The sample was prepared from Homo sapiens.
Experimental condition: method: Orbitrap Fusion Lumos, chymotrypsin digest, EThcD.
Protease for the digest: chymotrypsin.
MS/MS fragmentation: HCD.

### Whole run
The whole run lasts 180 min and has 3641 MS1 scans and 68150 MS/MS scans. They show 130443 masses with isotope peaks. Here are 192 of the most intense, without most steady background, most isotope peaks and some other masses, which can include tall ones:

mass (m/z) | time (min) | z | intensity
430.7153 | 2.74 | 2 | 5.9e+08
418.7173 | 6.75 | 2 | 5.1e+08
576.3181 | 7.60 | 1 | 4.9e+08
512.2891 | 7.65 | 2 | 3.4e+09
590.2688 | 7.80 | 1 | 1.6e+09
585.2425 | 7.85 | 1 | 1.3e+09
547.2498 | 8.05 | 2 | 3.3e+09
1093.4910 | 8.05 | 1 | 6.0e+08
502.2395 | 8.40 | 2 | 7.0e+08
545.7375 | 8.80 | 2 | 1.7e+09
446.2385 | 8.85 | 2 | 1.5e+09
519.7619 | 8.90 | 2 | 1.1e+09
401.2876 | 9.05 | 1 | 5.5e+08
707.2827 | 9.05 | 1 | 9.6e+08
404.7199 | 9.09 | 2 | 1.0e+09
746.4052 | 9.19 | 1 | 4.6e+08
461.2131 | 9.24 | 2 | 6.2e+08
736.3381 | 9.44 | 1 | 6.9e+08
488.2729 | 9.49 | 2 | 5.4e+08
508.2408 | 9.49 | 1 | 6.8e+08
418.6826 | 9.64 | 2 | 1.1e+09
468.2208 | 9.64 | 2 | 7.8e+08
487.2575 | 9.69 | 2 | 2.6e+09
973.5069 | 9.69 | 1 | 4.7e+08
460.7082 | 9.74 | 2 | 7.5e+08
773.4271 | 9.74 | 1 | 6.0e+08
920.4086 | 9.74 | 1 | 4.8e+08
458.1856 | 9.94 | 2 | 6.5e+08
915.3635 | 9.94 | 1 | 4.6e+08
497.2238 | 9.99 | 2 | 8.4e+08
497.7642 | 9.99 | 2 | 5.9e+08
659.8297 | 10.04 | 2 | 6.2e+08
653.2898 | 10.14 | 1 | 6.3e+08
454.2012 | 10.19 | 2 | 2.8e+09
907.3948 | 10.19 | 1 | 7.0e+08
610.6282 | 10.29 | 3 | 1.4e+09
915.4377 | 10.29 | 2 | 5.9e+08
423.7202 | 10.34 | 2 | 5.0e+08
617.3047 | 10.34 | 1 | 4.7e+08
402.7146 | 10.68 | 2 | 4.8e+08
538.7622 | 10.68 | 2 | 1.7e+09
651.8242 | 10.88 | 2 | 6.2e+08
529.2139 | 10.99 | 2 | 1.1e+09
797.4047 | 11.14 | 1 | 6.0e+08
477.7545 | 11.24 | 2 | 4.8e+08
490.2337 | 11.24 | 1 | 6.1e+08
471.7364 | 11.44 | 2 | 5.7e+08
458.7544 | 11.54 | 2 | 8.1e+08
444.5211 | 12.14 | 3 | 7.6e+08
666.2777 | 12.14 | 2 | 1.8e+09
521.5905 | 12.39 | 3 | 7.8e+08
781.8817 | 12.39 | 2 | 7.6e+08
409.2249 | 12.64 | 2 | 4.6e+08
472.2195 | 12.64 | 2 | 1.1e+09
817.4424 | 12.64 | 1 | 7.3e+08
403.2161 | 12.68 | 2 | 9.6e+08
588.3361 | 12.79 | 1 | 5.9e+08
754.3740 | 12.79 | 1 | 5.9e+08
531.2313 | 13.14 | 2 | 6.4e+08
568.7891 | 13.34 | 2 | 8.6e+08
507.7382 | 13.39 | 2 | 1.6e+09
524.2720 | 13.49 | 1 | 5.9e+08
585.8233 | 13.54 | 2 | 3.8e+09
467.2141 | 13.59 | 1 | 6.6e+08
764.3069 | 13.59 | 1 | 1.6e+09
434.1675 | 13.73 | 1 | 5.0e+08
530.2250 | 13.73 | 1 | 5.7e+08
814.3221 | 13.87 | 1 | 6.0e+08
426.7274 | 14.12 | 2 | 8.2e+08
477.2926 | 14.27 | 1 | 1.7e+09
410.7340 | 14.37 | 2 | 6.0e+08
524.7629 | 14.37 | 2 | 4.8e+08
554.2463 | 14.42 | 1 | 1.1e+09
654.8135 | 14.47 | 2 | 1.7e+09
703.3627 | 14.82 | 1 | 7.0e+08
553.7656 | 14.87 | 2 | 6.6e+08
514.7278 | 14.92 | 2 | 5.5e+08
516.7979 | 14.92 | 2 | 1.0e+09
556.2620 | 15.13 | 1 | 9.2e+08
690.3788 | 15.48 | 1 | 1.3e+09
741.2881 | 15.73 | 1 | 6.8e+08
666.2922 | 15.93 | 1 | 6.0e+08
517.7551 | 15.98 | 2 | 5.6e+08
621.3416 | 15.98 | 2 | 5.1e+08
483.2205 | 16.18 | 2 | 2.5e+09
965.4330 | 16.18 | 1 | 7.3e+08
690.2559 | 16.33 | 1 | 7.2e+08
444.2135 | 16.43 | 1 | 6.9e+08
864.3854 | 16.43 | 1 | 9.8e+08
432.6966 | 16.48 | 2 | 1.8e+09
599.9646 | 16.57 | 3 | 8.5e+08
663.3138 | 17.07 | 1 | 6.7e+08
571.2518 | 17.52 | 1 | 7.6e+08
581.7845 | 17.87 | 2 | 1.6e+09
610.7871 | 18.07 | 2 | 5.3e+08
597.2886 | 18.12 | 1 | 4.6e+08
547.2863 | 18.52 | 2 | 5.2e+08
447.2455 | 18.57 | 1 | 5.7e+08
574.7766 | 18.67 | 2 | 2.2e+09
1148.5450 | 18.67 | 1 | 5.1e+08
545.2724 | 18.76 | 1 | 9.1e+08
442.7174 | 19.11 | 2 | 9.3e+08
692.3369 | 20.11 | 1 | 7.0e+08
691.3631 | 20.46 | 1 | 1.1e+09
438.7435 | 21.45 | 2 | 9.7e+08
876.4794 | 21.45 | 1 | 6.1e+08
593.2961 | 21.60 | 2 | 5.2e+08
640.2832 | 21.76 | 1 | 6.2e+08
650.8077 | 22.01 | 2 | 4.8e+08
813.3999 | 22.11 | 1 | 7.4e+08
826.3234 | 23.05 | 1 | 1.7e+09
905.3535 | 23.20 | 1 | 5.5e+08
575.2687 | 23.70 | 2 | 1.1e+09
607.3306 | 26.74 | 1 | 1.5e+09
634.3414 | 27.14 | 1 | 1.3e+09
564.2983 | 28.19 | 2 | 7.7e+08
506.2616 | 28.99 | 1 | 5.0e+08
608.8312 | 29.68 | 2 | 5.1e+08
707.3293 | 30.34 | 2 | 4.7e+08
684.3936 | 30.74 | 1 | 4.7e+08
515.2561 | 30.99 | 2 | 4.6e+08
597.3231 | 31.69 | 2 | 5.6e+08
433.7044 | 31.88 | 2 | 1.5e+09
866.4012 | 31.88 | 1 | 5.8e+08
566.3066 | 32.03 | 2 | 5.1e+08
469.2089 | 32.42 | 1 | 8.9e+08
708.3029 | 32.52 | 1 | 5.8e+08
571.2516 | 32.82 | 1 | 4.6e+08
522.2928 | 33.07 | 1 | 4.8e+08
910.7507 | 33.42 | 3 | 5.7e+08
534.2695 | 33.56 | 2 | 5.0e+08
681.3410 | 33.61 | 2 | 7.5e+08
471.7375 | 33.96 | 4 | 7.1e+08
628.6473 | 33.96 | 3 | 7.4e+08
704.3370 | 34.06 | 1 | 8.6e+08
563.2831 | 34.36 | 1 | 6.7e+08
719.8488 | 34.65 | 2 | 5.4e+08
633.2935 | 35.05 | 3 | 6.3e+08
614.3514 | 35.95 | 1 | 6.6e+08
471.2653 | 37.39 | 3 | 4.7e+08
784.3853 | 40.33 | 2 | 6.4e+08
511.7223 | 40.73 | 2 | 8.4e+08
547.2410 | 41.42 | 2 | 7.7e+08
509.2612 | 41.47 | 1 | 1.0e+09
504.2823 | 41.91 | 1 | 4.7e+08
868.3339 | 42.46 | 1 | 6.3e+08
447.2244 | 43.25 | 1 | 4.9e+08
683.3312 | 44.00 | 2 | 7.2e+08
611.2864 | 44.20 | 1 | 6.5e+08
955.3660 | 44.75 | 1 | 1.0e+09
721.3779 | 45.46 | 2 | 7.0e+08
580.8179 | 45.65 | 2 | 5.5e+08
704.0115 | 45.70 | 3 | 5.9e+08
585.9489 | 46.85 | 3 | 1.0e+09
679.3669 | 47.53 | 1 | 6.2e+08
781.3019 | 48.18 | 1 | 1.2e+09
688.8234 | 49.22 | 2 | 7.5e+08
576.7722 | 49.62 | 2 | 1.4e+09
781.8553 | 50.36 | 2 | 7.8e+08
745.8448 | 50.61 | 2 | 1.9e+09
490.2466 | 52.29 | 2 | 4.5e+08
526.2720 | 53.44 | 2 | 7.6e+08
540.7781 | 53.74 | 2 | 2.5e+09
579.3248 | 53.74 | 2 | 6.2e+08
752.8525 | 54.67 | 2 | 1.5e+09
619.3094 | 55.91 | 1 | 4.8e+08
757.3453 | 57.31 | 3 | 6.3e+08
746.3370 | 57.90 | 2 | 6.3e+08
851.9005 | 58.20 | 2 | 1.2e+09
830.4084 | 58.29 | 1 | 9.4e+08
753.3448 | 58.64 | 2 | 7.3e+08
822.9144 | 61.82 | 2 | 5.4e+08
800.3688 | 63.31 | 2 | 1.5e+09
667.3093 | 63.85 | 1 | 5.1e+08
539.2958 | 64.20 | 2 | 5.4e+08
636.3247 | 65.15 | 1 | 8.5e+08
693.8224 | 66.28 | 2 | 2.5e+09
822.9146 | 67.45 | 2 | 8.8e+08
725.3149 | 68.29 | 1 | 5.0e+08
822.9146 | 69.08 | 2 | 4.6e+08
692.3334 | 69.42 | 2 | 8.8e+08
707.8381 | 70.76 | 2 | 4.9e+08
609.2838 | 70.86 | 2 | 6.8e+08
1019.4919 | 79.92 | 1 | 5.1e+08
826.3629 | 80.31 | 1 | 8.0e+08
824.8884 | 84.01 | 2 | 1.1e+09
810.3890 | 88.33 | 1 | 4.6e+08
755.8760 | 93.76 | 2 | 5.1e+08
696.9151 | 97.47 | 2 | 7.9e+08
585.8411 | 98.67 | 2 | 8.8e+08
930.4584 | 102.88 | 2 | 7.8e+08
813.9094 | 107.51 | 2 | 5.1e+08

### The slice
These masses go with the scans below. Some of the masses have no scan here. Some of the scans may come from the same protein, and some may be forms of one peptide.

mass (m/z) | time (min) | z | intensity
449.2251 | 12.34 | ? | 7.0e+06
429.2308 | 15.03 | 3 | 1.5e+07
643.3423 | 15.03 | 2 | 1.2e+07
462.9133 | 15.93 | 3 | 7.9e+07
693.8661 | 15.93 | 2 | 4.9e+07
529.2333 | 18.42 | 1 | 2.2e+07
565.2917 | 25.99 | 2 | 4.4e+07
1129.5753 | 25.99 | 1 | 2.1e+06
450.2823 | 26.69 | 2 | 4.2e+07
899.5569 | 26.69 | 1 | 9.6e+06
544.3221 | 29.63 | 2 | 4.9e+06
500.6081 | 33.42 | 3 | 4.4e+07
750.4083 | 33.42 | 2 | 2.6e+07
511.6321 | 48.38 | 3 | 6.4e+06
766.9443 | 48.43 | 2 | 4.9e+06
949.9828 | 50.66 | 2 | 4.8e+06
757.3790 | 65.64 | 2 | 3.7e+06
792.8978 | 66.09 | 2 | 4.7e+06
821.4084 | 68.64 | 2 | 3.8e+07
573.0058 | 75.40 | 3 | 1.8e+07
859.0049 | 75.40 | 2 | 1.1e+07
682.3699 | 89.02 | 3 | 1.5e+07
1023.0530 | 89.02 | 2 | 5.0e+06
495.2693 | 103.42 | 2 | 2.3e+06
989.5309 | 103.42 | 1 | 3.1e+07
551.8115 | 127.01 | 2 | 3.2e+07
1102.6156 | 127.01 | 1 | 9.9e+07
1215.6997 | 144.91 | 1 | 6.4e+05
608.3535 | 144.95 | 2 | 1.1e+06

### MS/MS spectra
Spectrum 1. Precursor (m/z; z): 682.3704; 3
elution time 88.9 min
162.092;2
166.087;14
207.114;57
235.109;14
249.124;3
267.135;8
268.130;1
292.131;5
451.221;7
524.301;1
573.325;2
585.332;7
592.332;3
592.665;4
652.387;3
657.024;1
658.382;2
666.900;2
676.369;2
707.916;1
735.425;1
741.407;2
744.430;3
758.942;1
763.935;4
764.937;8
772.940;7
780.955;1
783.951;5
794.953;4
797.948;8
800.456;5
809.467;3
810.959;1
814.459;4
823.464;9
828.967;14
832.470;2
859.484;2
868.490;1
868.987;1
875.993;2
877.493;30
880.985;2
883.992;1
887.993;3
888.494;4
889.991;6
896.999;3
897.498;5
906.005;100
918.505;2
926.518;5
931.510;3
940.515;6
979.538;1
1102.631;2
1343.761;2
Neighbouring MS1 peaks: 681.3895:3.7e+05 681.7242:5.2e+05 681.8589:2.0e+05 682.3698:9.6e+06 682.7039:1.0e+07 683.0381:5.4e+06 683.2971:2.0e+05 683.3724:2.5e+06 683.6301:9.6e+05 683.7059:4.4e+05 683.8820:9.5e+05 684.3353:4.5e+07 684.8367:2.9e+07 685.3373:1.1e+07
Leading candidate: SFGPGANVGRPARTLIPSTF
Confidence: near certain
Protein: Collagen alpha-1(XV) chain (COL15A1, P39059)
Ions assigned:
- y_1, 166.09
- a_2, 207.11
- b_2, 235.11
- y_2-H2O, 249.12
- y_2, 267.14
- b_3, 292.13
- y_4, 451.22
- y_17 3+, 585.33
- y_12 2+, 658.38
- precursor-H2O 3+, 676.37
- y_13 2+, 707.92
- b_15 2+, 741.41
- y_14 2+, 764.94
- b_16 2+, 797.95
- y_15 2+, 800.46
- y_16 2+, 828.97
- y_17-H2O 2+, 868.49
- y_17-NH3 2+, 868.99
- y_17 2+, 877.49
- b_18-H2O 2+, 880.99
- b_18 2+, 889.99
- y_18-H2O 2+, 897.00
- y_18-NH3 2+, 897.50
- y_18 2+, 906.01
- b_19-H2O 2+, 931.51
- b_19 2+, 940.52
- y_19 2+, 979.54
- y_10, 1102.63

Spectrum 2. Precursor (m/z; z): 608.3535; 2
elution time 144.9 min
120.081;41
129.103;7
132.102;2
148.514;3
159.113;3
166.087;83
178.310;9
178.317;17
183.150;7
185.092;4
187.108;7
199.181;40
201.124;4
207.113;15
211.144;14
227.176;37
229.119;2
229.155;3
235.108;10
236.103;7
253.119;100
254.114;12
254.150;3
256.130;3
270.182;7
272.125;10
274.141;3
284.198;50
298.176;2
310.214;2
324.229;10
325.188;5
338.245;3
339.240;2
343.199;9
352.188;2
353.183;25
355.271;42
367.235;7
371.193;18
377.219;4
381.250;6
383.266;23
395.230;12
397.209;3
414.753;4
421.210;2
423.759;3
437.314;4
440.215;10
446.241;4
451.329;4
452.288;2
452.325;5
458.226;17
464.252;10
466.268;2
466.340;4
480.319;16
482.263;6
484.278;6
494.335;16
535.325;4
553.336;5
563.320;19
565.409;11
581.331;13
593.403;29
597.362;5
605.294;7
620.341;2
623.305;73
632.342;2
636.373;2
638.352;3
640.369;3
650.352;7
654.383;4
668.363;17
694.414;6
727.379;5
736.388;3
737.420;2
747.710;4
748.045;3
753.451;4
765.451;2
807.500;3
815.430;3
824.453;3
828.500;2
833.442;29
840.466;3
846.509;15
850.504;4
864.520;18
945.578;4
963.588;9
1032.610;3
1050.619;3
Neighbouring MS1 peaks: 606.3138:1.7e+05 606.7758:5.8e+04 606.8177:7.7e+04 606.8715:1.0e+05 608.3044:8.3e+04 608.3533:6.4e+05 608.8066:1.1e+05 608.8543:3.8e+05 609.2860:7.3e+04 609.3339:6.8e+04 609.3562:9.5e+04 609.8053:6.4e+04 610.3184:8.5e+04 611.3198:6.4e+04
Leading candidate: LIGVPLPSSVSF
Confidence: near certain
Protein: Collagen alpha-1(XV) chain (COL15A1, P39059)
Ions assigned:
- imm(F), 120.08
- int SV-CO, 159.11
- y_1, 166.09
- int PL-CO, 183.15
- int PS, 185.09
- int SV, 187.11
- a_2, 199.18
- int PL, 211.14
- b_2, 227.18
- y_2-H2O, 235.11
- y_2, 253.12
- int PSS-H2O, 254.11
- int GVP, 254.15
- int SSV-H2O, 256.13
- int IGV, 270.18
- int PSS, 272.13
- int SSV, 274.14
- b_3, 284.20
- int LPS, 298.18
- int VPL, 310.21
- y_3, 352.19
- a_4, 355.27
- int IGVP, 367.24
- int PSSV, 371.19
- b_4, 383.27
- int PLPS, 395.23
- y_4-H2O, 421.21
- a_5, 452.33
- int PSSVS, 458.23
- b_5, 480.32
- int PLPSS, 482.26
- a_6, 565.41
- int PLPSSV, 581.33
- b_6, 593.40
- y_6-H2O, 605.29
- y_6, 623.31
- y_7, 736.39
- y_8-H2O, 815.43
- y_8, 833.44
- b_9-H2O, 846.51
- b_9, 864.52
- b_10-H2O, 945.58
- b_10, 963.59
- b_11-H2O, 1032.61
- b_11, 1050.62

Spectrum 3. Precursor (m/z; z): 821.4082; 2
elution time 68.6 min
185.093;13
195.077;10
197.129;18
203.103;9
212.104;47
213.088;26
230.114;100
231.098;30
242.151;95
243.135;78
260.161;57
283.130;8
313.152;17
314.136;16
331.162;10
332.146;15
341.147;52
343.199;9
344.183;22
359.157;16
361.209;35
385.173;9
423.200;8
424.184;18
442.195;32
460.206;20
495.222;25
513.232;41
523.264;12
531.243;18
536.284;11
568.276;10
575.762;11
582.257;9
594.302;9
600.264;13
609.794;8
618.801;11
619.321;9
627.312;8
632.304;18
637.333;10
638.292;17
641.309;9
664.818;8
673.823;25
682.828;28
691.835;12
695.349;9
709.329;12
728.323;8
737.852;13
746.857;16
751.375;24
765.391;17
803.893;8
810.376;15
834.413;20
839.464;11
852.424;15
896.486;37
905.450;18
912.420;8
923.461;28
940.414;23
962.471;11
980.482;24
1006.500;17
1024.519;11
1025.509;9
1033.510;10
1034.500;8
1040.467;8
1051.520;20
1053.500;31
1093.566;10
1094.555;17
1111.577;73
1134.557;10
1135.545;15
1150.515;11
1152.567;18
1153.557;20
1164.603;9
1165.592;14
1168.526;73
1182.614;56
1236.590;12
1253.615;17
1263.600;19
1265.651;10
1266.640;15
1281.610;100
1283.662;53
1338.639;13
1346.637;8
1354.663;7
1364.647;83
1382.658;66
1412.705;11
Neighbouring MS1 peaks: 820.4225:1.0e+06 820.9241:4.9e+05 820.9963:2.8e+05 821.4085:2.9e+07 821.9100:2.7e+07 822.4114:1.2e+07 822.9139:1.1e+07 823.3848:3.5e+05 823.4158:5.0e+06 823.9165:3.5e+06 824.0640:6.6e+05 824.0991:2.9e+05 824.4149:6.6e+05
Leading candidate: GATETASQGHLDLTQL
Confidence: near certain
Protein: Collagen alpha-1(XV) chain (COL15A1, P39059)
Ions assigned:
- int TE-CO, 203.10
- b_3-H2O, 212.10
- int TE-H2O, 213.09
- b_3, 230.11
- int TE, 231.10
- y_2-H2O, 242.15
- y_2-NH3, 243.14
- y_2, 260.16
- int TET-H2O, 314.14
- a_4, 331.16
- int TET, 332.15
- b_4-H2O, 341.15
- y_3-H2O, 343.20
- y_3-NH3, 344.18
- b_4, 359.16
- y_3, 361.21
- int GHLD, 423.20
- b_5-H2O, 442.20
- b_5, 460.21
- b_6-H2O, 513.23
- b_6, 531.24
- b_12-H2O 2+, 575.76
- b_7-H2O, 600.26
- b_13-H2O 2+, 632.30
- b_13 2+, 641.31
- b_14-H2O 2+, 682.83
- b_14 2+, 691.84
- b_8-H2O, 728.32
- b_15-H2O 2+, 746.86
- y_7, 839.46
- y_8, 896.49
- a_10, 912.42
- b_10, 940.41
- a_11, 1025.51
- b_11, 1053.50
- y_10-H2O, 1093.57
- y_10-NH3, 1094.56
- y_10, 1111.58
- b_12-H2O, 1150.52
- y_11-H2O, 1164.60
- y_11-NH3, 1165.59
- b_12, 1168.53
- y_11, 1182.61
- a_13, 1253.62
- b_13-H2O, 1263.60
- y_12-H2O, 1265.65
- y_12-NH3, 1266.64
- b_13, 1281.61
- y_12, 1283.66
- a_14, 1354.66
- b_14-H2O, 1364.65
- b_14, 1382.66
- y_13, 1412.71

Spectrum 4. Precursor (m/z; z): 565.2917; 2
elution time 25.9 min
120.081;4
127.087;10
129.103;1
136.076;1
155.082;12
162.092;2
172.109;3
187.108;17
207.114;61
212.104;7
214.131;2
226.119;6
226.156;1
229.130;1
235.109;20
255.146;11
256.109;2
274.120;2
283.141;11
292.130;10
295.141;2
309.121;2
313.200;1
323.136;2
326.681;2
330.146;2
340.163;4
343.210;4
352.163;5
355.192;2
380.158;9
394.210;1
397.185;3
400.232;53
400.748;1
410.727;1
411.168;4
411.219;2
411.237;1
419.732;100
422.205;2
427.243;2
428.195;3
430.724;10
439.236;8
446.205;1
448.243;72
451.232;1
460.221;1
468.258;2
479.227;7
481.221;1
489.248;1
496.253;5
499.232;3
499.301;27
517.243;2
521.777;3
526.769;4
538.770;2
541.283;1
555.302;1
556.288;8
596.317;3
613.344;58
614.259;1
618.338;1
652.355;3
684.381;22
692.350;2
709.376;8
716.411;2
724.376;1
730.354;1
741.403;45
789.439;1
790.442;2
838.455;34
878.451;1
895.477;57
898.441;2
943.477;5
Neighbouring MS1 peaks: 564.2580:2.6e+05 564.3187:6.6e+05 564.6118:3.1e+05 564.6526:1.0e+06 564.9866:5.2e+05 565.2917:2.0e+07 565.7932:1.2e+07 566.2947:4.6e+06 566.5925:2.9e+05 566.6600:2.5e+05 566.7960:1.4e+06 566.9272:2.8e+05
Compared with scan 1, the neutral mass is about 915.52 Da lighter. The peaks in common include that scan's b_2 and b_3. Shifted by that mass, divided by the ion's charge: that scan's y_10 to 187.11 (y_2 here), y_17 2+ to 419.73 (y_9 2+ here), y_18 2+ to 448.24 (y_10 2+ here), y_19 2+ to 521.78 (y_11 2+ here).
Leading candidate: SFGPGANVGRPA
Confidence: near certain
Protein: Collagen alpha-1(XV) chain (COL15A1, P39059)
Ions assigned:
- imm(F), 120.08
- int GP-CO, 127.09
- int GP, 155.08
- y_2, 187.11
- a_2, 207.11
- int GPG, 212.10
- int GR, 214.13
- int PGA, 226.12
- b_2, 235.11
- b_3-H2O, 274.12
- int GPGA, 283.14
- b_3, 292.13
- int VGR, 313.20
- int PGAN, 340.16
- y_3, 343.21
- y_4, 400.23
- y_9-NH3 2+, 411.22
- y_9 2+, 419.73
- int NVGR, 427.24
- b_5-H2O, 428.20
- b_5, 446.21
- y_10 2+, 448.24
- a_6, 489.25
- int PGANVG, 496.25
- b_6-H2O, 499.23
- y_5, 499.30
- b_6, 517.24
- y_11 2+, 521.78
- precursor-H2O 2+, 556.29
- y_6-NH3, 596.32
- y_6, 613.34
- b_7-NH3, 614.26
- y_7, 684.38
- y_8-NH3, 724.38
- b_8, 730.35
- y_8, 741.40
- y_9, 838.46
- y_10-NH3, 878.45
- y_10, 895.48
- b_10, 943.48

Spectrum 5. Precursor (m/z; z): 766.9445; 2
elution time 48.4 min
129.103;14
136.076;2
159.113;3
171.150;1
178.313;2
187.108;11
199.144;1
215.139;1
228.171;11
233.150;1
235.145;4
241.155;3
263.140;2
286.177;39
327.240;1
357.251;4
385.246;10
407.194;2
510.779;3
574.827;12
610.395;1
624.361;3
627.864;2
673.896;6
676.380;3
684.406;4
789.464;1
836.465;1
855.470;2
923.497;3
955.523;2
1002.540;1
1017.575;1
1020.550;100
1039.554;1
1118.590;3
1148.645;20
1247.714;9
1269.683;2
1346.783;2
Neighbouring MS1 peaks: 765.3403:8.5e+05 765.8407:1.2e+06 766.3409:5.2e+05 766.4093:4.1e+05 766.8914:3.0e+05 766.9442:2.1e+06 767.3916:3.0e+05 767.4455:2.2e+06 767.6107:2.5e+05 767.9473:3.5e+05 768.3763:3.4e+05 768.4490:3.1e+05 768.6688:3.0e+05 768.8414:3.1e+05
Leading candidate: SVVVKPSSTRGGVLF
Confidence: near certain
Protein: Collagen alpha-1(XV) chain (COL15A1, P39059)
Ions assigned:
- a_2, 159.11
- int VV-CO, 171.15
- b_2, 187.11
- int VV, 199.14
- int VK, 228.17
- b_3, 286.18
- int VVK, 327.24
- a_4, 357.25
- b_4, 385.25
- y_10 2+, 510.78
- y_11 2+, 574.83
- b_6, 610.40
- y_12 2+, 624.36
- b_13 2+, 627.86
- y_13 2+, 673.90
- b_14 2+, 684.41
- y_8, 836.47
- y_9, 923.50
- y_10-H2O, 1002.54
- y_10, 1020.55
- y_11, 1148.65
- y_12, 1247.71
- y_13, 1346.78

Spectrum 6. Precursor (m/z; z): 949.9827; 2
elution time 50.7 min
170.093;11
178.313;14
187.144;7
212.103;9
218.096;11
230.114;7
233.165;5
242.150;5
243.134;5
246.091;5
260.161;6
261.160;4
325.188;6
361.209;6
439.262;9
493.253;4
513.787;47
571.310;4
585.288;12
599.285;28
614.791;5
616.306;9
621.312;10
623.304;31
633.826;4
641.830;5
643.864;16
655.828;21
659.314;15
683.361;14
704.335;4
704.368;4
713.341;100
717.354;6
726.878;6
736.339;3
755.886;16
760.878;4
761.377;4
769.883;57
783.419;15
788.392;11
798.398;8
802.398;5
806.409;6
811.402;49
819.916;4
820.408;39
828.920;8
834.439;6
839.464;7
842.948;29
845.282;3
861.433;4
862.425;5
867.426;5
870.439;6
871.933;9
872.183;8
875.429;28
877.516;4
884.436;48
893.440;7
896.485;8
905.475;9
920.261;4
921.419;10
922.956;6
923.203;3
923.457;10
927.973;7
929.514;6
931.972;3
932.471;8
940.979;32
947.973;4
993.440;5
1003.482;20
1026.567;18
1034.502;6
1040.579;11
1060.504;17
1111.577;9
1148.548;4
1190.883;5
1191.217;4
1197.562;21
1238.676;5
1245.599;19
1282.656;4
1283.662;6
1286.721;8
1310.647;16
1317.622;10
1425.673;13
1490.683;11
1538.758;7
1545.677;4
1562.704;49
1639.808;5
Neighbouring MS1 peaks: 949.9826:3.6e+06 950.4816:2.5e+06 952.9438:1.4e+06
Compared with scan 3, this peptide measures about 257.15 Da heavier. The peaks in common include that scan's y_2, y_3, y_7, y_8, y_10 and y_12. Moved by the same mass: that scan's b_4 to 616.31 (b_6 here), b_5 to 717.35 (b_7 here), b_6 to 788.39 (b_8 here), b_10 to 1197.56 (b_12 here), b_11 to 1310.65 (b_13 here).
Leading candidate: TRGATETASQGHLDLTQL
Confidence: near certain
Protein: Collagen alpha-1(XV) chain (COL15A1, P39059)
Ions assigned:
- int TQ-H2O, 212.10
- int TQ, 230.11
- y_2-H2O, 242.15
- y_2-NH3, 243.13
- y_2, 260.16
- y_3, 361.21
- y_5-H2O, 571.31
- b_12 2+, 599.29
- b_6, 616.31
- y_12-NH3 2+, 633.83
- b_13 2+, 655.83
- b_14-H2O 2+, 704.34
- b_14 2+, 713.34
- b_7, 717.35
- b_15-H2O 2+, 760.88
- b_15-NH3 2+, 761.38
- b_15 2+, 769.88
- b_8, 788.39
- b_16-H2O 2+, 811.40
- b_16 2+, 820.41
- y_7, 839.46
- b_9, 875.43
- b_17 2+, 884.44
- y_8, 896.49
- precursor-H2O 2+, 940.98
- b_10, 1003.48
- b_11, 1060.50
- y_10, 1111.58
- b_12, 1197.56
- a_13, 1282.66
- y_12, 1283.66
- b_13, 1310.65
- b_14, 1425.67
- b_15, 1538.76
- b_16, 1639.81

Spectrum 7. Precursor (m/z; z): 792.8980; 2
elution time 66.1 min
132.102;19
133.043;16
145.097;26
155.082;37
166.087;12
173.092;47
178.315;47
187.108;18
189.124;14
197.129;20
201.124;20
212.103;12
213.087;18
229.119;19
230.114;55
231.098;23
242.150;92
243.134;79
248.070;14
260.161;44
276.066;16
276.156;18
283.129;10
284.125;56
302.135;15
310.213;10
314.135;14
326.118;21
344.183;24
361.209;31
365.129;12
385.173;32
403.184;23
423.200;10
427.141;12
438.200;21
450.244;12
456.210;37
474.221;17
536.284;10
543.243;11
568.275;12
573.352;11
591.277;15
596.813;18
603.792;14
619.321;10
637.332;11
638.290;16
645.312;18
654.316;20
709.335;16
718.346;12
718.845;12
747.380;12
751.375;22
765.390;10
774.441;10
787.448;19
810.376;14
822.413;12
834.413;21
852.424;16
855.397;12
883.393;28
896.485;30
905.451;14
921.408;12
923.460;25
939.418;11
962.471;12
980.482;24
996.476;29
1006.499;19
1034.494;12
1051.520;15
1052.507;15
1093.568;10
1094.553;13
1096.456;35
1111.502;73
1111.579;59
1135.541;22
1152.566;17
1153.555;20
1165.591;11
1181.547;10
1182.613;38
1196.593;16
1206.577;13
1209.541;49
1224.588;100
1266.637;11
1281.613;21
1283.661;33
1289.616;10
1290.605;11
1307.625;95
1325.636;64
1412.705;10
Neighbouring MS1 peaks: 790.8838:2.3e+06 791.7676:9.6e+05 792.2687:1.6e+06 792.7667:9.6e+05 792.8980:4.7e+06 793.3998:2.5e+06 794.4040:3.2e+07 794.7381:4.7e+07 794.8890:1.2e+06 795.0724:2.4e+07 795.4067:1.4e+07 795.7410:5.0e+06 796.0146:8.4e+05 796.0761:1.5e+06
Compared with scan 3, the neutral mass is about 57.02 Da lighter. Shared peaks include scan 3's y_2, y_3, y_8, y_10, y_11, y_12 and y_13. Shifted by that mass: that scan's b_3 to 173.09 (b_2 here), b_4 to 302.14 (b_3 here), b_5 to 403.18 (b_4 here), b_6 to 474.22 (b_5 here), b_10 to 883.39 (b_9 here).
Leading candidate: ATETASQGHLDLTQL
Confidence: near certain
Protein: Collagen alpha-1(XV) chain (COL15A1, P39059)
Ions assigned:
- y_1, 132.10
- a_2, 145.10
- b_2-H2O, 155.08
- b_2, 173.09
- int LD-CO, 201.12
- int TQ-H2O, 212.10
- int TE-H2O, 213.09
- int LD, 229.12
- int TQ, 230.11
- int TE, 231.10
- y_2-H2O, 242.15
- y_2-NH3, 243.13
- y_2, 260.16
- b_3-H2O, 284.13
- b_3, 302.14
- y_3-NH3, 344.18
- y_3, 361.21
- b_4-H2O, 385.17
- b_4, 403.18
- int GHLD, 423.20
- b_5-H2O, 456.21
- b_5, 474.22
- b_6-H2O, 543.24
- b_12-H2O 2+, 603.79
- b_13-H2O 2+, 654.32
- b_14-H2O 2+, 718.35
- b_14-NH3 2+, 718.85
- a_9, 855.40
- b_9, 883.39
- y_8, 896.49
- b_10, 996.48
- y_10-H2O, 1093.57
- y_10-NH3, 1094.55
- b_11, 1111.50
- y_10, 1111.58
- y_11-NH3, 1165.59
- y_11, 1182.61
- a_12, 1196.59
- b_12-H2O, 1206.58
- b_12, 1224.59
- y_12-NH3, 1266.64
- y_12, 1283.66
- b_13-H2O, 1307.63
- b_13, 1325.64
- y_13, 1412.71

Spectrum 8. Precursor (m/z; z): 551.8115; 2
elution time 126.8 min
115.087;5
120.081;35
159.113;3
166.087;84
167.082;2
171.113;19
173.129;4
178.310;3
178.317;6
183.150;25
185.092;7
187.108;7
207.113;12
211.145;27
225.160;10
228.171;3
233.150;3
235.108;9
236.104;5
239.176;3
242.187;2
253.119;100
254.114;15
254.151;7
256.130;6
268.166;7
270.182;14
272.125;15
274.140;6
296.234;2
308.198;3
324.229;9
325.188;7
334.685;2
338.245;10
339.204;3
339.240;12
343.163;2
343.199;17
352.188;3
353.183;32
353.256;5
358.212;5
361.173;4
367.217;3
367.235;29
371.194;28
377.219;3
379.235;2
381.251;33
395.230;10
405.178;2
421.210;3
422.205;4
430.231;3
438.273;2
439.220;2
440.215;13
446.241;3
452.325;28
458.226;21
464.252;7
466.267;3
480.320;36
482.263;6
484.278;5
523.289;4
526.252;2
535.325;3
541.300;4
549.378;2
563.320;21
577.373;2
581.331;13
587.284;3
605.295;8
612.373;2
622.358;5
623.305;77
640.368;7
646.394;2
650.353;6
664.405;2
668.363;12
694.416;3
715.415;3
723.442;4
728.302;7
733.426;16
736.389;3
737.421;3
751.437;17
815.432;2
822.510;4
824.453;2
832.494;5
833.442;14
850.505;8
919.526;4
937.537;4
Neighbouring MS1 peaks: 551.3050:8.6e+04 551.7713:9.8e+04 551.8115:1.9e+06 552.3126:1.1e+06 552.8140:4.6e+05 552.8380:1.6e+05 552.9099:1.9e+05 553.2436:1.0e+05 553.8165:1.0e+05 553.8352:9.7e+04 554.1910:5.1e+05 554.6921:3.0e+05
Against scan 2, this peptide measures about 113.08 Da lighter. The peaks in common include that scan's y_1, y_2, y_3, y_6, y_7 and y_8. Shifted by that mass: scan 2's b_3 to 171.11 (b_2 here), b_4 to 270.18 (b_3 here), b_5 to 367.24 (b_4 here), b_6 to 480.32 (b_5 here), b_9 to 751.44 (b_8 here).
Leading candidate: IGVPLPSSVSF
Confidence: near certain
Protein: Collagen alpha-1(XV) chain (COL15A1, P39059)
Ions assigned:
- imm(F), 120.08
- int SV-CO, 159.11
- y_1, 166.09
- int PS-H2O, 167.08
- b_2, 171.11
- int PL-CO, 183.15
- int PS, 185.09
- int SV, 187.11
- int PL, 211.15
- y_2-H2O, 235.11
- a_3, 242.19
- y_2, 253.12
- int PSS-H2O, 254.11
- int GVP, 254.15
- int SSV-H2O, 256.13
- b_3, 270.18
- int PSS, 272.13
- int SSV, 274.14
- int PLP, 308.20
- a_4, 339.24
- y_3, 352.19
- int SSVS, 361.17
- b_4, 367.24
- int PSSV, 371.19
- int PLPS, 395.23
- y_4-H2O, 421.21
- y_4, 439.22
- a_5, 452.33
- int PSSVS, 458.23
- b_5, 480.32
- int PLPSS, 482.26
- y_5, 526.25
- a_6, 549.38
- b_6, 577.37
- int PLPSSV, 581.33
- y_6-H2O, 605.30
- y_6, 623.31
- b_7-H2O, 646.39
- b_7, 664.41
- a_8, 723.44
- b_8-H2O, 733.43
- y_7, 736.39
- b_8, 751.44
- y_8-H2O, 815.43
- a_9, 822.51
- b_9-H2O, 832.49
- y_8, 833.44
- b_9, 850.51
- b_10-H2O, 919.53
- b_10, 937.54

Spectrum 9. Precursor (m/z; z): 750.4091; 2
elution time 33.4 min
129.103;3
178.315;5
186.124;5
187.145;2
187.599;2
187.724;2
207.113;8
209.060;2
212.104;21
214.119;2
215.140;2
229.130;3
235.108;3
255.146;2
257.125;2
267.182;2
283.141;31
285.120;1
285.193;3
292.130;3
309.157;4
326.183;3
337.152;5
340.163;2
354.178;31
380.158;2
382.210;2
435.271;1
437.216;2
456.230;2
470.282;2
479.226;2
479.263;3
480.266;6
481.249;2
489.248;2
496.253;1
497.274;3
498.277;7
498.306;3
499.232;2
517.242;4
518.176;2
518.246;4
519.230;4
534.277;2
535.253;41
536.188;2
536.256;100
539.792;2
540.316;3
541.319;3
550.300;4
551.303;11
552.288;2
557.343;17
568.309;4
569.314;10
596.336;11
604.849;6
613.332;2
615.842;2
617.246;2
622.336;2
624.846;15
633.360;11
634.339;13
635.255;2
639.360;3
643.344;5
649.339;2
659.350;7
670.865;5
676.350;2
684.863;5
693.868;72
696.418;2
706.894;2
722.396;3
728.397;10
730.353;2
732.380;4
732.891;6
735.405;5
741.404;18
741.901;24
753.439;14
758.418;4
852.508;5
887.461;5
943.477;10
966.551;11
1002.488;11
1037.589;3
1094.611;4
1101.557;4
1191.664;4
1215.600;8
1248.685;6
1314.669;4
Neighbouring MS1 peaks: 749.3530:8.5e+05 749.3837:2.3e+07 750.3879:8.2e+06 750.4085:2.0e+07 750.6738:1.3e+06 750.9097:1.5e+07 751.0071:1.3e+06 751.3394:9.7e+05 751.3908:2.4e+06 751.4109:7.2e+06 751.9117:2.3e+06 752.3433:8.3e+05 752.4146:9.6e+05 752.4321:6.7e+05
Relative to scan 4, the neutral mass is about 370.23 Da heavier. Recurring here: scan 4's b_2, b_3, b_6, b_8 and b_10. Moved by the same mass, divided by the ion's charge: scan 4's y_2 to 557.34 (y_5 here), y_9 2+ to 604.85 (y_12 2+ here), y_10 2+ to 633.36 (y_13 2+ here), y_11 2+ to 706.89 (y_14 2+ here).
Leading candidate: SFGPGANVGRPARTL
Confidence: near certain
Protein: Collagen alpha-1(XV) chain (COL15A1, P39059)
Ions assigned:
- a_2, 207.11
- int GPG, 212.10
- y_2-H2O, 215.14
- b_2, 235.11
- int GPGA, 283.14
- b_3, 292.13
- int PGAN, 340.16
- y_8 2+, 435.27
- a_6, 489.25
- int PGANVG, 496.25
- b_6-H2O, 499.23
- b_6, 517.24
- y_5-NH3, 540.32
- y_5, 557.34
- y_12-NH3 2+, 596.34
- y_12 2+, 604.85
- y_13-NH3 2+, 624.85
- y_13 2+, 633.36
- b_13 2+, 634.34
- b_14-NH3 2+, 676.35
- b_14 2+, 684.86
- y_6-NH3, 696.42
- y_14 2+, 706.89
- b_8, 730.35
- precursor-H2O 2+, 741.40
- precursor-NH3 2+, 741.90
- y_7-NH3, 753.44
- y_8-NH3, 852.51
- b_10, 943.48
- y_9-NH3, 966.55
- y_10-NH3, 1037.59
- y_11-NH3, 1094.61
- y_12-NH3, 1191.66
- y_13-NH3, 1248.69

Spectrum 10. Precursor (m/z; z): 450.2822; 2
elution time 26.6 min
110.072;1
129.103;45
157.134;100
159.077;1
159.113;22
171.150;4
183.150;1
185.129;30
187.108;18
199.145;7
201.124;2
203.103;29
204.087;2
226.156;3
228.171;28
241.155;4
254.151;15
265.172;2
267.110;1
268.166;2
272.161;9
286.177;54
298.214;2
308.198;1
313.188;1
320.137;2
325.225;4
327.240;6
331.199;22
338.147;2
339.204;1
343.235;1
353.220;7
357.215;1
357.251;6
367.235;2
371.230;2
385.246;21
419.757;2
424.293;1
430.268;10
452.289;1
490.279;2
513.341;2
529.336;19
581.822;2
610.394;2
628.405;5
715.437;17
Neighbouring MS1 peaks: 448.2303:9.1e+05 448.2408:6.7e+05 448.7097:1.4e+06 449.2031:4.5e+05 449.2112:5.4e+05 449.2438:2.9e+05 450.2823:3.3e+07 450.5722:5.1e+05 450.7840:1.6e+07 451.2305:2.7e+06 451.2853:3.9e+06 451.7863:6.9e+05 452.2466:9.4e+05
Leading candidate: AISVVVKPS
Confidence: near certain
Protein: Collagen alpha-1(XV) chain (COL15A1, P39059)
Ions assigned:
- a_2, 157.13
- int SV-CO, 159.11
- int VV-CO, 171.15
- b_2, 185.13
- int SV, 187.11
- int VV, 199.15
- int IS, 201.12
- y_2, 203.10
- int KP, 226.16
- int VK, 228.17
- b_3-H2O, 254.15
- y_5 2+, 265.17
- int SVV-H2O, 268.17
- b_3, 272.16
- int SVV, 286.18
- int VVV, 298.21
- y_3-H2O, 313.19
- int VKP, 325.23
- int VVK, 327.24
- y_3, 331.20
- a_4, 343.24
- b_4-H2O, 353.22
- b_4, 371.23
- int SVVV, 385.25
- int VVKP, 424.29
- y_4, 430.27
- b_5-H2O, 452.29
- y_5, 529.34
- y_6-H2O, 610.39
- y_6, 628.41
- y_7, 715.44

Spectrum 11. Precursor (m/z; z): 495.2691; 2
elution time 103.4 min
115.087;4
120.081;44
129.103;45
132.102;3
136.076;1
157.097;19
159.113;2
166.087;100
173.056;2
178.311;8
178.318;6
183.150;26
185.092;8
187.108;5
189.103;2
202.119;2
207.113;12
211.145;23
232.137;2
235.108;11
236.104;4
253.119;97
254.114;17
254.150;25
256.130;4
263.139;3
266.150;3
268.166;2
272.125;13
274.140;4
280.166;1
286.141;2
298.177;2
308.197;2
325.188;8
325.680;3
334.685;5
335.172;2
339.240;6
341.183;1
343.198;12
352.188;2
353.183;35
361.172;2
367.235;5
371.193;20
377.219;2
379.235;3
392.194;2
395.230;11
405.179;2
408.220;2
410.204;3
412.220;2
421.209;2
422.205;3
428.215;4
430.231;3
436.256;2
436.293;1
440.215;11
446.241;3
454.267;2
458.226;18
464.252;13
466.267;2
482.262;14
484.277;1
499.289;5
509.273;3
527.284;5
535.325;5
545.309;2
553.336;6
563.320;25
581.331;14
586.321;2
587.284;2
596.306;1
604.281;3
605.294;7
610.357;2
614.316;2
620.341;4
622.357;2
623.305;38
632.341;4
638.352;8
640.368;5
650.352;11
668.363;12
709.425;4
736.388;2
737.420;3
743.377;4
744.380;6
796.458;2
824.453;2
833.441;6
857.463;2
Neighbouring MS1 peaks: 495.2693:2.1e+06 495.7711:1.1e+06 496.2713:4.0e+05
Against scan 8, the neutral mass is about 113.08 Da lighter. Shared peaks include scan 8's y_1, y_2, y_3, y_6, y_7 and y_8. Shifted by that mass: scan 8's b_3 to 157.10 (b_2 here), b_4 to 254.15 (b_3 here), b_5 to 367.24 (b_4 here), b_8 to 638.35 (b_7 here), b_9 to 737.42 (b_8 here).
Leading candidate: GVPLPSSVSF
Confidence: near certain
Protein: Collagen alpha-1(XV) chain (COL15A1, P39059)
Ions assigned:
- imm(F), 120.08
- a_2, 129.10
- b_2, 157.10
- int SV-CO, 159.11
- y_1, 166.09
- int PL-CO, 183.15
- int PS, 185.09
- int SV, 187.11
- int PL, 211.15
- y_2-H2O, 235.11
- y_2, 253.12
- int PSS-H2O, 254.11
- b_3, 254.15
- int SSV-H2O, 256.13
- int PSS, 272.13
- int SSV, 274.14
- int LPS-H2O, 280.17
- int LPS, 298.18
- int PLP, 308.20
- a_4, 339.24
- y_3, 352.19
- int SSVS, 361.17
- b_4, 367.24
- int PSSV, 371.19
- int PLPS, 395.23
- y_4-H2O, 421.21
- int PSSVS, 458.23
- int PLPSS, 482.26
- int PLPSSV, 581.33
- y_6-H2O, 605.29
- a_7, 610.36
- b_7-H2O, 620.34
- y_6, 623.31
- b_7, 638.35
- a_8, 709.43
- y_7, 736.39
- b_8, 737.42
- a_9, 796.46
- b_9, 824.45
- y_8, 833.44

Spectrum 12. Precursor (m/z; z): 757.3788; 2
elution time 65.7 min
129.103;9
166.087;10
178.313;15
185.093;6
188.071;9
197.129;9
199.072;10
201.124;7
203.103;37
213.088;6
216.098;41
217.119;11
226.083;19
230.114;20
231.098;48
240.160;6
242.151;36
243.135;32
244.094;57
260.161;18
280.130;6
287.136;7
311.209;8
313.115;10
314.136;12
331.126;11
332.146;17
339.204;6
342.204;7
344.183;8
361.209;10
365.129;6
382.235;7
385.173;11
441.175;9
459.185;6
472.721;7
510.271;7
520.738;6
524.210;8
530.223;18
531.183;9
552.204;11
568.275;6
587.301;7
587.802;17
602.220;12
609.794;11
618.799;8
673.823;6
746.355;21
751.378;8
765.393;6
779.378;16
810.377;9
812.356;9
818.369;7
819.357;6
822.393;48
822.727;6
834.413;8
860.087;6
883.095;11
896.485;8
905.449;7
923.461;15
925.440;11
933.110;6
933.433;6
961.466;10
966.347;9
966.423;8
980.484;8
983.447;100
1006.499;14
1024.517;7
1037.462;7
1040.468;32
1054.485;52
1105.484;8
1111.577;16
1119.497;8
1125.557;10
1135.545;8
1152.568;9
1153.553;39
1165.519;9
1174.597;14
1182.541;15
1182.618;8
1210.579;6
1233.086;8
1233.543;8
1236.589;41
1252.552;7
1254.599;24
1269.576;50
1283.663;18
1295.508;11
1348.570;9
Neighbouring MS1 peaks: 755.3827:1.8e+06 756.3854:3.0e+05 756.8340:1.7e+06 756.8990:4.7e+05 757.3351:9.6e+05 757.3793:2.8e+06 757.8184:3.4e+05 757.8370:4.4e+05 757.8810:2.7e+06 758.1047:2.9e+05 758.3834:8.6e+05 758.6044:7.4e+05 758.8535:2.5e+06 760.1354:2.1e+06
Compared with scan 7, the neutral mass is about 71.04 Da lighter. Recurring here: scan 7's y_2, y_3, y_8, y_10, y_11 and y_12. Moved by the same mass: scan 7's b_3 to 231.10 (b_2 here), b_4 to 332.15 (b_3 here), b_9 to 812.36 (b_8 here), b_10 to 925.44 (b_9 here), b_11 to 1040.47 (b_10 here).
Leading candidate: TETASQGHLDLTQL
Confidence: near certain
Protein: Collagen alpha-1(XV) chain (COL15A1, P39059)
Ions assigned:
- a_2, 203.10
- b_2-H2O, 213.09
- b_2, 231.10
- y_2-H2O, 242.15
- y_2-NH3, 243.14
- y_2, 260.16
- int ASQ, 287.14
- b_3-H2O, 314.14
- b_3, 332.15
- int LDL, 342.20
- y_3-NH3, 344.18
- y_3, 361.21
- b_4-H2O, 385.17
- b_10 2+, 520.74
- b_11-H2O 2+, 568.28
- b_12-H2O 2+, 618.80
- b_8, 812.36
- y_8, 896.49
- b_9, 925.44
- b_10, 1040.47
- y_10, 1111.58
- a_11, 1125.56
- b_11-H2O, 1135.55
- b_11, 1153.55
- y_11, 1182.62
- b_12-H2O, 1236.59
- b_12, 1254.60
- y_12, 1283.66

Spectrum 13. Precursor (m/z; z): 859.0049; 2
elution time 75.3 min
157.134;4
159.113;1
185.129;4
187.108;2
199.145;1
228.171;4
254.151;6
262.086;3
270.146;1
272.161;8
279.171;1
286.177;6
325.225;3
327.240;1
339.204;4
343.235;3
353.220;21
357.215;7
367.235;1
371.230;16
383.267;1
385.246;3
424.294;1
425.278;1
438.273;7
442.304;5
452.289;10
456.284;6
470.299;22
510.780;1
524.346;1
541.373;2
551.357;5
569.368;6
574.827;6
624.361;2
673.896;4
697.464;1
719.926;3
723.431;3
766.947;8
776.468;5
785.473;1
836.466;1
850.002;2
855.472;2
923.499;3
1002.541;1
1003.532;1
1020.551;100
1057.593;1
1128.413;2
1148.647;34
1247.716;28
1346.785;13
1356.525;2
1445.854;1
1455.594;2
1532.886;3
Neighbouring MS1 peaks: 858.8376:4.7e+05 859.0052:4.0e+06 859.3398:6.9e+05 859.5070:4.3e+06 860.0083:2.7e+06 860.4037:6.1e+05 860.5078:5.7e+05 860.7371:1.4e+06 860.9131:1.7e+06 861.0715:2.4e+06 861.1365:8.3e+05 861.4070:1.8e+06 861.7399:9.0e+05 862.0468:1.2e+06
Relative to scan 5, the neutral mass is about 184.12 Da heavier. The peaks in common include that scan's y_10, y_10 2+, y_11, y_11 2+, y_12, y_12 2+, y_13 and y_13 2+. Moved by the same mass, divided by the ion's charge: scan 5's b_2 to 371.23 (b_4 here), b_3 to 470.30 (b_5 here), b_4 to 569.37 (b_6 here), b_13 2+ to 719.93 (b_15 2+ here), b_14 2+ to 776.47 (b_16 2+ here).
Leading candidate: AISVVVKPSSTRGGVLF
Confidence: near certain
Protein: Collagen alpha-1(XV) chain (COL15A1, P39059)
Ions assigned:
- a_2, 157.13
- int SV-CO, 159.11
- b_2, 185.13
- int SV, 187.11
- int VV, 199.15
- int VK, 228.17
- b_3-H2O, 254.15
- b_3, 272.16
- y_2, 279.17
- int SVV, 286.18
- int VKP, 325.23
- int VVK, 327.24
- a_4, 343.24
- b_4-H2O, 353.22
- b_4, 371.23
- int SVVV, 385.25
- int VVKP, 424.29
- a_5, 442.30
- b_5-H2O, 452.29
- b_5, 470.30
- y_10 2+, 510.78
- a_6, 541.37
- b_6-H2O, 551.36
- b_6, 569.37
- y_11 2+, 574.83
- y_12 2+, 624.36
- y_13 2+, 673.90
- b_7, 697.46
- b_15 2+, 719.93
- y_14 2+, 723.43
- y_15 2+, 766.95
- b_16 2+, 776.47
- y_8, 836.47
- precursor-H2O 2+, 850.00
- y_9, 923.50
- y_10-H2O, 1002.54
- y_10-NH3, 1003.53
- y_10, 1020.55
- y_11, 1148.65
- y_12, 1247.72
- y_13, 1346.79
- y_14, 1445.85
- y_15, 1532.89

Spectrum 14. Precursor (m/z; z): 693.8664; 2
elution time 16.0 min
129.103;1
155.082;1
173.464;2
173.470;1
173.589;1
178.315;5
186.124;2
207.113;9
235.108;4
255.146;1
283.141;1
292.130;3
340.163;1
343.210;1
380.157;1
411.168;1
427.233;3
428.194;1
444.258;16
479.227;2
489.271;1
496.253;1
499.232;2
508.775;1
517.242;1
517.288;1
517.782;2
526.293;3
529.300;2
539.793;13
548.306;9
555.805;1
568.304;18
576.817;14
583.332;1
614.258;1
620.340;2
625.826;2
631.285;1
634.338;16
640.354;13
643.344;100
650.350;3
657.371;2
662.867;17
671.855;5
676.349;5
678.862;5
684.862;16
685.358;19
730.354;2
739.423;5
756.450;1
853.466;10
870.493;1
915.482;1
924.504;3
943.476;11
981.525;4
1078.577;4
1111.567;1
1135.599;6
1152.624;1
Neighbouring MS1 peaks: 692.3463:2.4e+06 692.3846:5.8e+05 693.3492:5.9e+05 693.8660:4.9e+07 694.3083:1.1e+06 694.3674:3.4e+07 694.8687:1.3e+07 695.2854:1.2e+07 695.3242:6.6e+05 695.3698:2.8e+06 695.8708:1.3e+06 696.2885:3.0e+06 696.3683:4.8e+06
Compared with scan 9, this peptide measures about 113.09 Da lighter. Recurring here: that scan's b_2, b_3, b_6, b_8, b_10 and b_13 2+. Shifted by that mass, divided by the ion's charge: that scan's y_5 to 444.26 (y_4 here), y_12 2+ to 548.31 (y_11 2+ here), y_13 2+ to 576.82 (y_12 2+ here), y_14 2+ to 650.35 (y_13 2+ here).
Leading candidate: SFGPGANVGRPART
Confidence: near certain
Protein: Collagen alpha-1(XV) chain (COL15A1, P39059)
Ions assigned:
- int GP, 155.08
- a_2, 207.11
- b_2, 235.11
- int GPGA, 283.14
- b_3, 292.13
- int PGAN, 340.16
- y_4-NH3, 427.23
- b_5-H2O, 428.19
- y_4, 444.26
- int PGANVG, 496.25
- b_6-H2O, 499.23
- b_6, 517.24
- y_11-NH3 2+, 539.79
- y_11 2+, 548.31
- y_12-NH3 2+, 568.30
- y_12 2+, 576.82
- y_5-NH3, 583.33
- b_7-NH3, 614.26
- b_13-NH3 2+, 625.83
- b_7, 631.29
- b_13 2+, 634.34
- y_6-NH3, 640.35
- y_13 2+, 650.35
- precursor-H2O 2+, 684.86
- precursor-NH3 2+, 685.36
- b_8, 730.35
- y_7-NH3, 739.42
- y_7, 756.45
- y_8-NH3, 853.47
- y_8, 870.49
- a_10, 915.48
- y_9-NH3, 924.50
- b_10, 943.48
- y_10-NH3, 981.53
- y_11-NH3, 1078.58
- b_12, 1111.57
- y_12-NH3, 1135.60
- y_12, 1152.62

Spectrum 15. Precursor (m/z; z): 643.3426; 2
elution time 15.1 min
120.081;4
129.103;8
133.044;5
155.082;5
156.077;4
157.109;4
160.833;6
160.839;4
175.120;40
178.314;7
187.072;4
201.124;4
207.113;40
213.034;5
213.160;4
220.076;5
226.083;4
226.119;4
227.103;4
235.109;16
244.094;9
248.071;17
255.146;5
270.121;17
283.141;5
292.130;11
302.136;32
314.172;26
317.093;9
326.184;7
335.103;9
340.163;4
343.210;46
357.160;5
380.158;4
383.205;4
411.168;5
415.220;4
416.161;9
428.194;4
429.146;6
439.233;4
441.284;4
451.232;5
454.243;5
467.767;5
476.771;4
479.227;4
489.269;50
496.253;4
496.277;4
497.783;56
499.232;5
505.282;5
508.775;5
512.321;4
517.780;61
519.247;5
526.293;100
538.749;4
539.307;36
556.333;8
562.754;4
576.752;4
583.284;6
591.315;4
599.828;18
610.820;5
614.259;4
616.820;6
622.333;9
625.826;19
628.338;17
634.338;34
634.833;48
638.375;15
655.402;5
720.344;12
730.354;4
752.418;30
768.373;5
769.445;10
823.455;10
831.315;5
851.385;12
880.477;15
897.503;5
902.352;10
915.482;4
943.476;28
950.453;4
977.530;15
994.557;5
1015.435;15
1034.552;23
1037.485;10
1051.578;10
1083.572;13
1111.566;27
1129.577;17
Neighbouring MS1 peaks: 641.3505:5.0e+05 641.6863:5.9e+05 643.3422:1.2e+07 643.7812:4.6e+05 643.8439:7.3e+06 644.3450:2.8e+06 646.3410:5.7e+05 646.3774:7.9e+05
Against scan 14, the neutral mass is about 101.05 Da lighter. Shared peaks include that scan's b_2, b_3, b_8, b_10 and b_12. Moved by the same mass, divided by the ion's charge: that scan's y_4 to 343.21 (y_3 here), y_7 to 655.40 (y_6 here), y_8 to 769.45 (y_7 here), y_11 2+ to 497.78 (y_10 2+ here), y_12 to 1051.58 (y_11 here).
Leading candidate: SFGPGANVGRPAR
Confidence: near certain
Protein: Collagen alpha-1(XV) chain (COL15A1, P39059)
Ions assigned:
- imm(F), 120.08
- int GP, 155.08
- y_1-H2O, 157.11
- y_1, 175.12
- a_2, 207.11
- int PGA, 226.12
- b_2, 235.11
- int GPGA, 283.14
- b_3, 292.13
- y_3-NH3, 326.18
- int PGAN, 340.16
- y_3, 343.21
- b_5-H2O, 428.19
- int PGANV, 439.23
- y_10-NH3 2+, 489.27
- int PGANVG, 496.25
- y_10 2+, 497.78
- b_6-H2O, 499.23
- y_11-NH3 2+, 517.78
- y_11 2+, 526.29
- y_5-NH3, 539.31
- y_5, 556.33
- y_12-NH3 2+, 591.32
- y_12 2+, 599.83
- b_7-NH3, 614.26
- precursor-H2O 2+, 634.34
- precursor-NH3 2+, 634.83
- y_6-NH3, 638.38
- y_6, 655.40
- b_8, 730.35
- y_7-NH3, 752.42
- y_7, 769.45
- y_8-NH3, 823.46
- y_9-NH3, 880.48
- y_9, 897.50
- a_10, 915.48
- b_10, 943.48
- y_10-NH3, 977.53
- y_10, 994.56
- y_11-NH3, 1034.55
- y_11, 1051.58
- a_12, 1083.57
- b_12, 1111.57

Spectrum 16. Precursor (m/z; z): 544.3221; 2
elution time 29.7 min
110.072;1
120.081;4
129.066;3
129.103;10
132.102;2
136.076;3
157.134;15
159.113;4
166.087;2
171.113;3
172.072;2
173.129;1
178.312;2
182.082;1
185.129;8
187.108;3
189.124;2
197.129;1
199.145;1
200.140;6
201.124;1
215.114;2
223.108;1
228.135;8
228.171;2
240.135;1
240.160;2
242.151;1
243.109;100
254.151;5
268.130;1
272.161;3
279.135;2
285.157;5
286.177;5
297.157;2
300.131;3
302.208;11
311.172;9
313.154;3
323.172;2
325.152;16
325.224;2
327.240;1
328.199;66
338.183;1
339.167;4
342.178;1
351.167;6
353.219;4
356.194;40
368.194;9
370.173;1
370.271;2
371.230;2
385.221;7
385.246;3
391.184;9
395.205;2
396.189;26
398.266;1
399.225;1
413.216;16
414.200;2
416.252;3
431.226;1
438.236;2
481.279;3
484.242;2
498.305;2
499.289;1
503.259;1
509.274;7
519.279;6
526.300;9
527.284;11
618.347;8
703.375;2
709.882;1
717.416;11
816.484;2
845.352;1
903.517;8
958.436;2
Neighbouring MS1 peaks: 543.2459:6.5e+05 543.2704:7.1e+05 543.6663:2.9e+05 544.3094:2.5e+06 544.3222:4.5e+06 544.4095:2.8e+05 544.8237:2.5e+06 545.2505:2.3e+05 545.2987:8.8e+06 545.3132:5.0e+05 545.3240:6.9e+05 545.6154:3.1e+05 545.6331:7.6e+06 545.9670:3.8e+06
Compared with scan 10, the neutral mass is about 188.08 Da heavier. Recurring here: that scan's b_2, b_3 and b_4. Moved by the same mass: that scan's y_2 to 391.18 (y_4 here), y_3 to 519.28 (y_5 here), y_4 to 618.35 (y_6 here), y_5 to 717.42 (y_7 here), y_6 to 816.48 (y_8 here).
Leading candidate: AISVVVKPSST
Confidence: very likely
Protein: Collagen alpha-1(XV) chain (COL15A1, P39059)
Ions assigned:
- a_2, 157.13
- b_2, 185.13
- b_3-H2O, 254.15
- b_3, 272.16
- b_4-H2O, 353.22
- b_4, 371.23
- y_4, 391.18
- y_5, 519.28
- y_6, 618.35
- y_7, 717.42
- y_8, 816.48
- y_9, 903.52

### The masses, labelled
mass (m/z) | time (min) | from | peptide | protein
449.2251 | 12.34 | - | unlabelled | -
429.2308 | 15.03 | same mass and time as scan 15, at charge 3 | SFGPGANVGRPAR | COL15A1
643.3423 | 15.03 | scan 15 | SFGPGANVGRPAR | COL15A1
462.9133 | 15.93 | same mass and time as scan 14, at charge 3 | SFGPGANVGRPART | COL15A1
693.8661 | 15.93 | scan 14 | SFGPGANVGRPART | COL15A1
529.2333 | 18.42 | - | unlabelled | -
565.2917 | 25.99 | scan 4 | SFGPGANVGRPA | COL15A1
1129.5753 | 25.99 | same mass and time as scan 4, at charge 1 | SFGPGANVGRPA | COL15A1
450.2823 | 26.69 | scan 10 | AISVVVKPS | COL15A1
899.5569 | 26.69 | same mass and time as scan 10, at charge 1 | AISVVVKPS | COL15A1
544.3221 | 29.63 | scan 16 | AISVVVKPSST | COL15A1
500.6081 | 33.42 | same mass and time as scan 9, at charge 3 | SFGPGANVGRPARTL | COL15A1
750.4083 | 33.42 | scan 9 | SFGPGANVGRPARTL | COL15A1
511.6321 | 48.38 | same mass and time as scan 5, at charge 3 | SVVVKPSSTRGGVLF | COL15A1
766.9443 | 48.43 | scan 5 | SVVVKPSSTRGGVLF | COL15A1
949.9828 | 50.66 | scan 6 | TRGATETASQGHLDLTQL | COL15A1
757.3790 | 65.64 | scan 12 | TETASQGHLDLTQL | COL15A1
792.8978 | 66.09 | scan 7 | ATETASQGHLDLTQL | COL15A1
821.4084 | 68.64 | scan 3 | GATETASQGHLDLTQL | COL15A1
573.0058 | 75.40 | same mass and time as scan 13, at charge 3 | AISVVVKPSSTRGGVLF | COL15A1
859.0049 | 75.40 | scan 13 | AISVVVKPSSTRGGVLF | COL15A1
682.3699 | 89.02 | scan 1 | SFGPGANVGRPARTLIPSTF | COL15A1
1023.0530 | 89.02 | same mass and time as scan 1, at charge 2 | SFGPGANVGRPARTLIPSTF | COL15A1
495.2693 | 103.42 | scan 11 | GVPLPSSVSF | COL15A1
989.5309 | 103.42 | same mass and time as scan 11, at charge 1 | GVPLPSSVSF | COL15A1
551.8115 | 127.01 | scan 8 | IGVPLPSSVSF | COL15A1
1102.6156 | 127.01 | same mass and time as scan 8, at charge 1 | IGVPLPSSVSF | COL15A1
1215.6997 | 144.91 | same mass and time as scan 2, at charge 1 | LIGVPLPSSVSF | COL15A1
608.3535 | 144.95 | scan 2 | LIGVPLPSSVSF | COL15A1

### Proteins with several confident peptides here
- Scans 1, 2, 3, 4, 5, 6, 7, 8, 9, 10, 11, 12, 13, 14, 15 and 16: 16 peptides of Collagen alpha-1(XV) chain (COL15A1, P39059). These scans cover residues 29-57, 68-87 and 92-108 of its 1388 residues.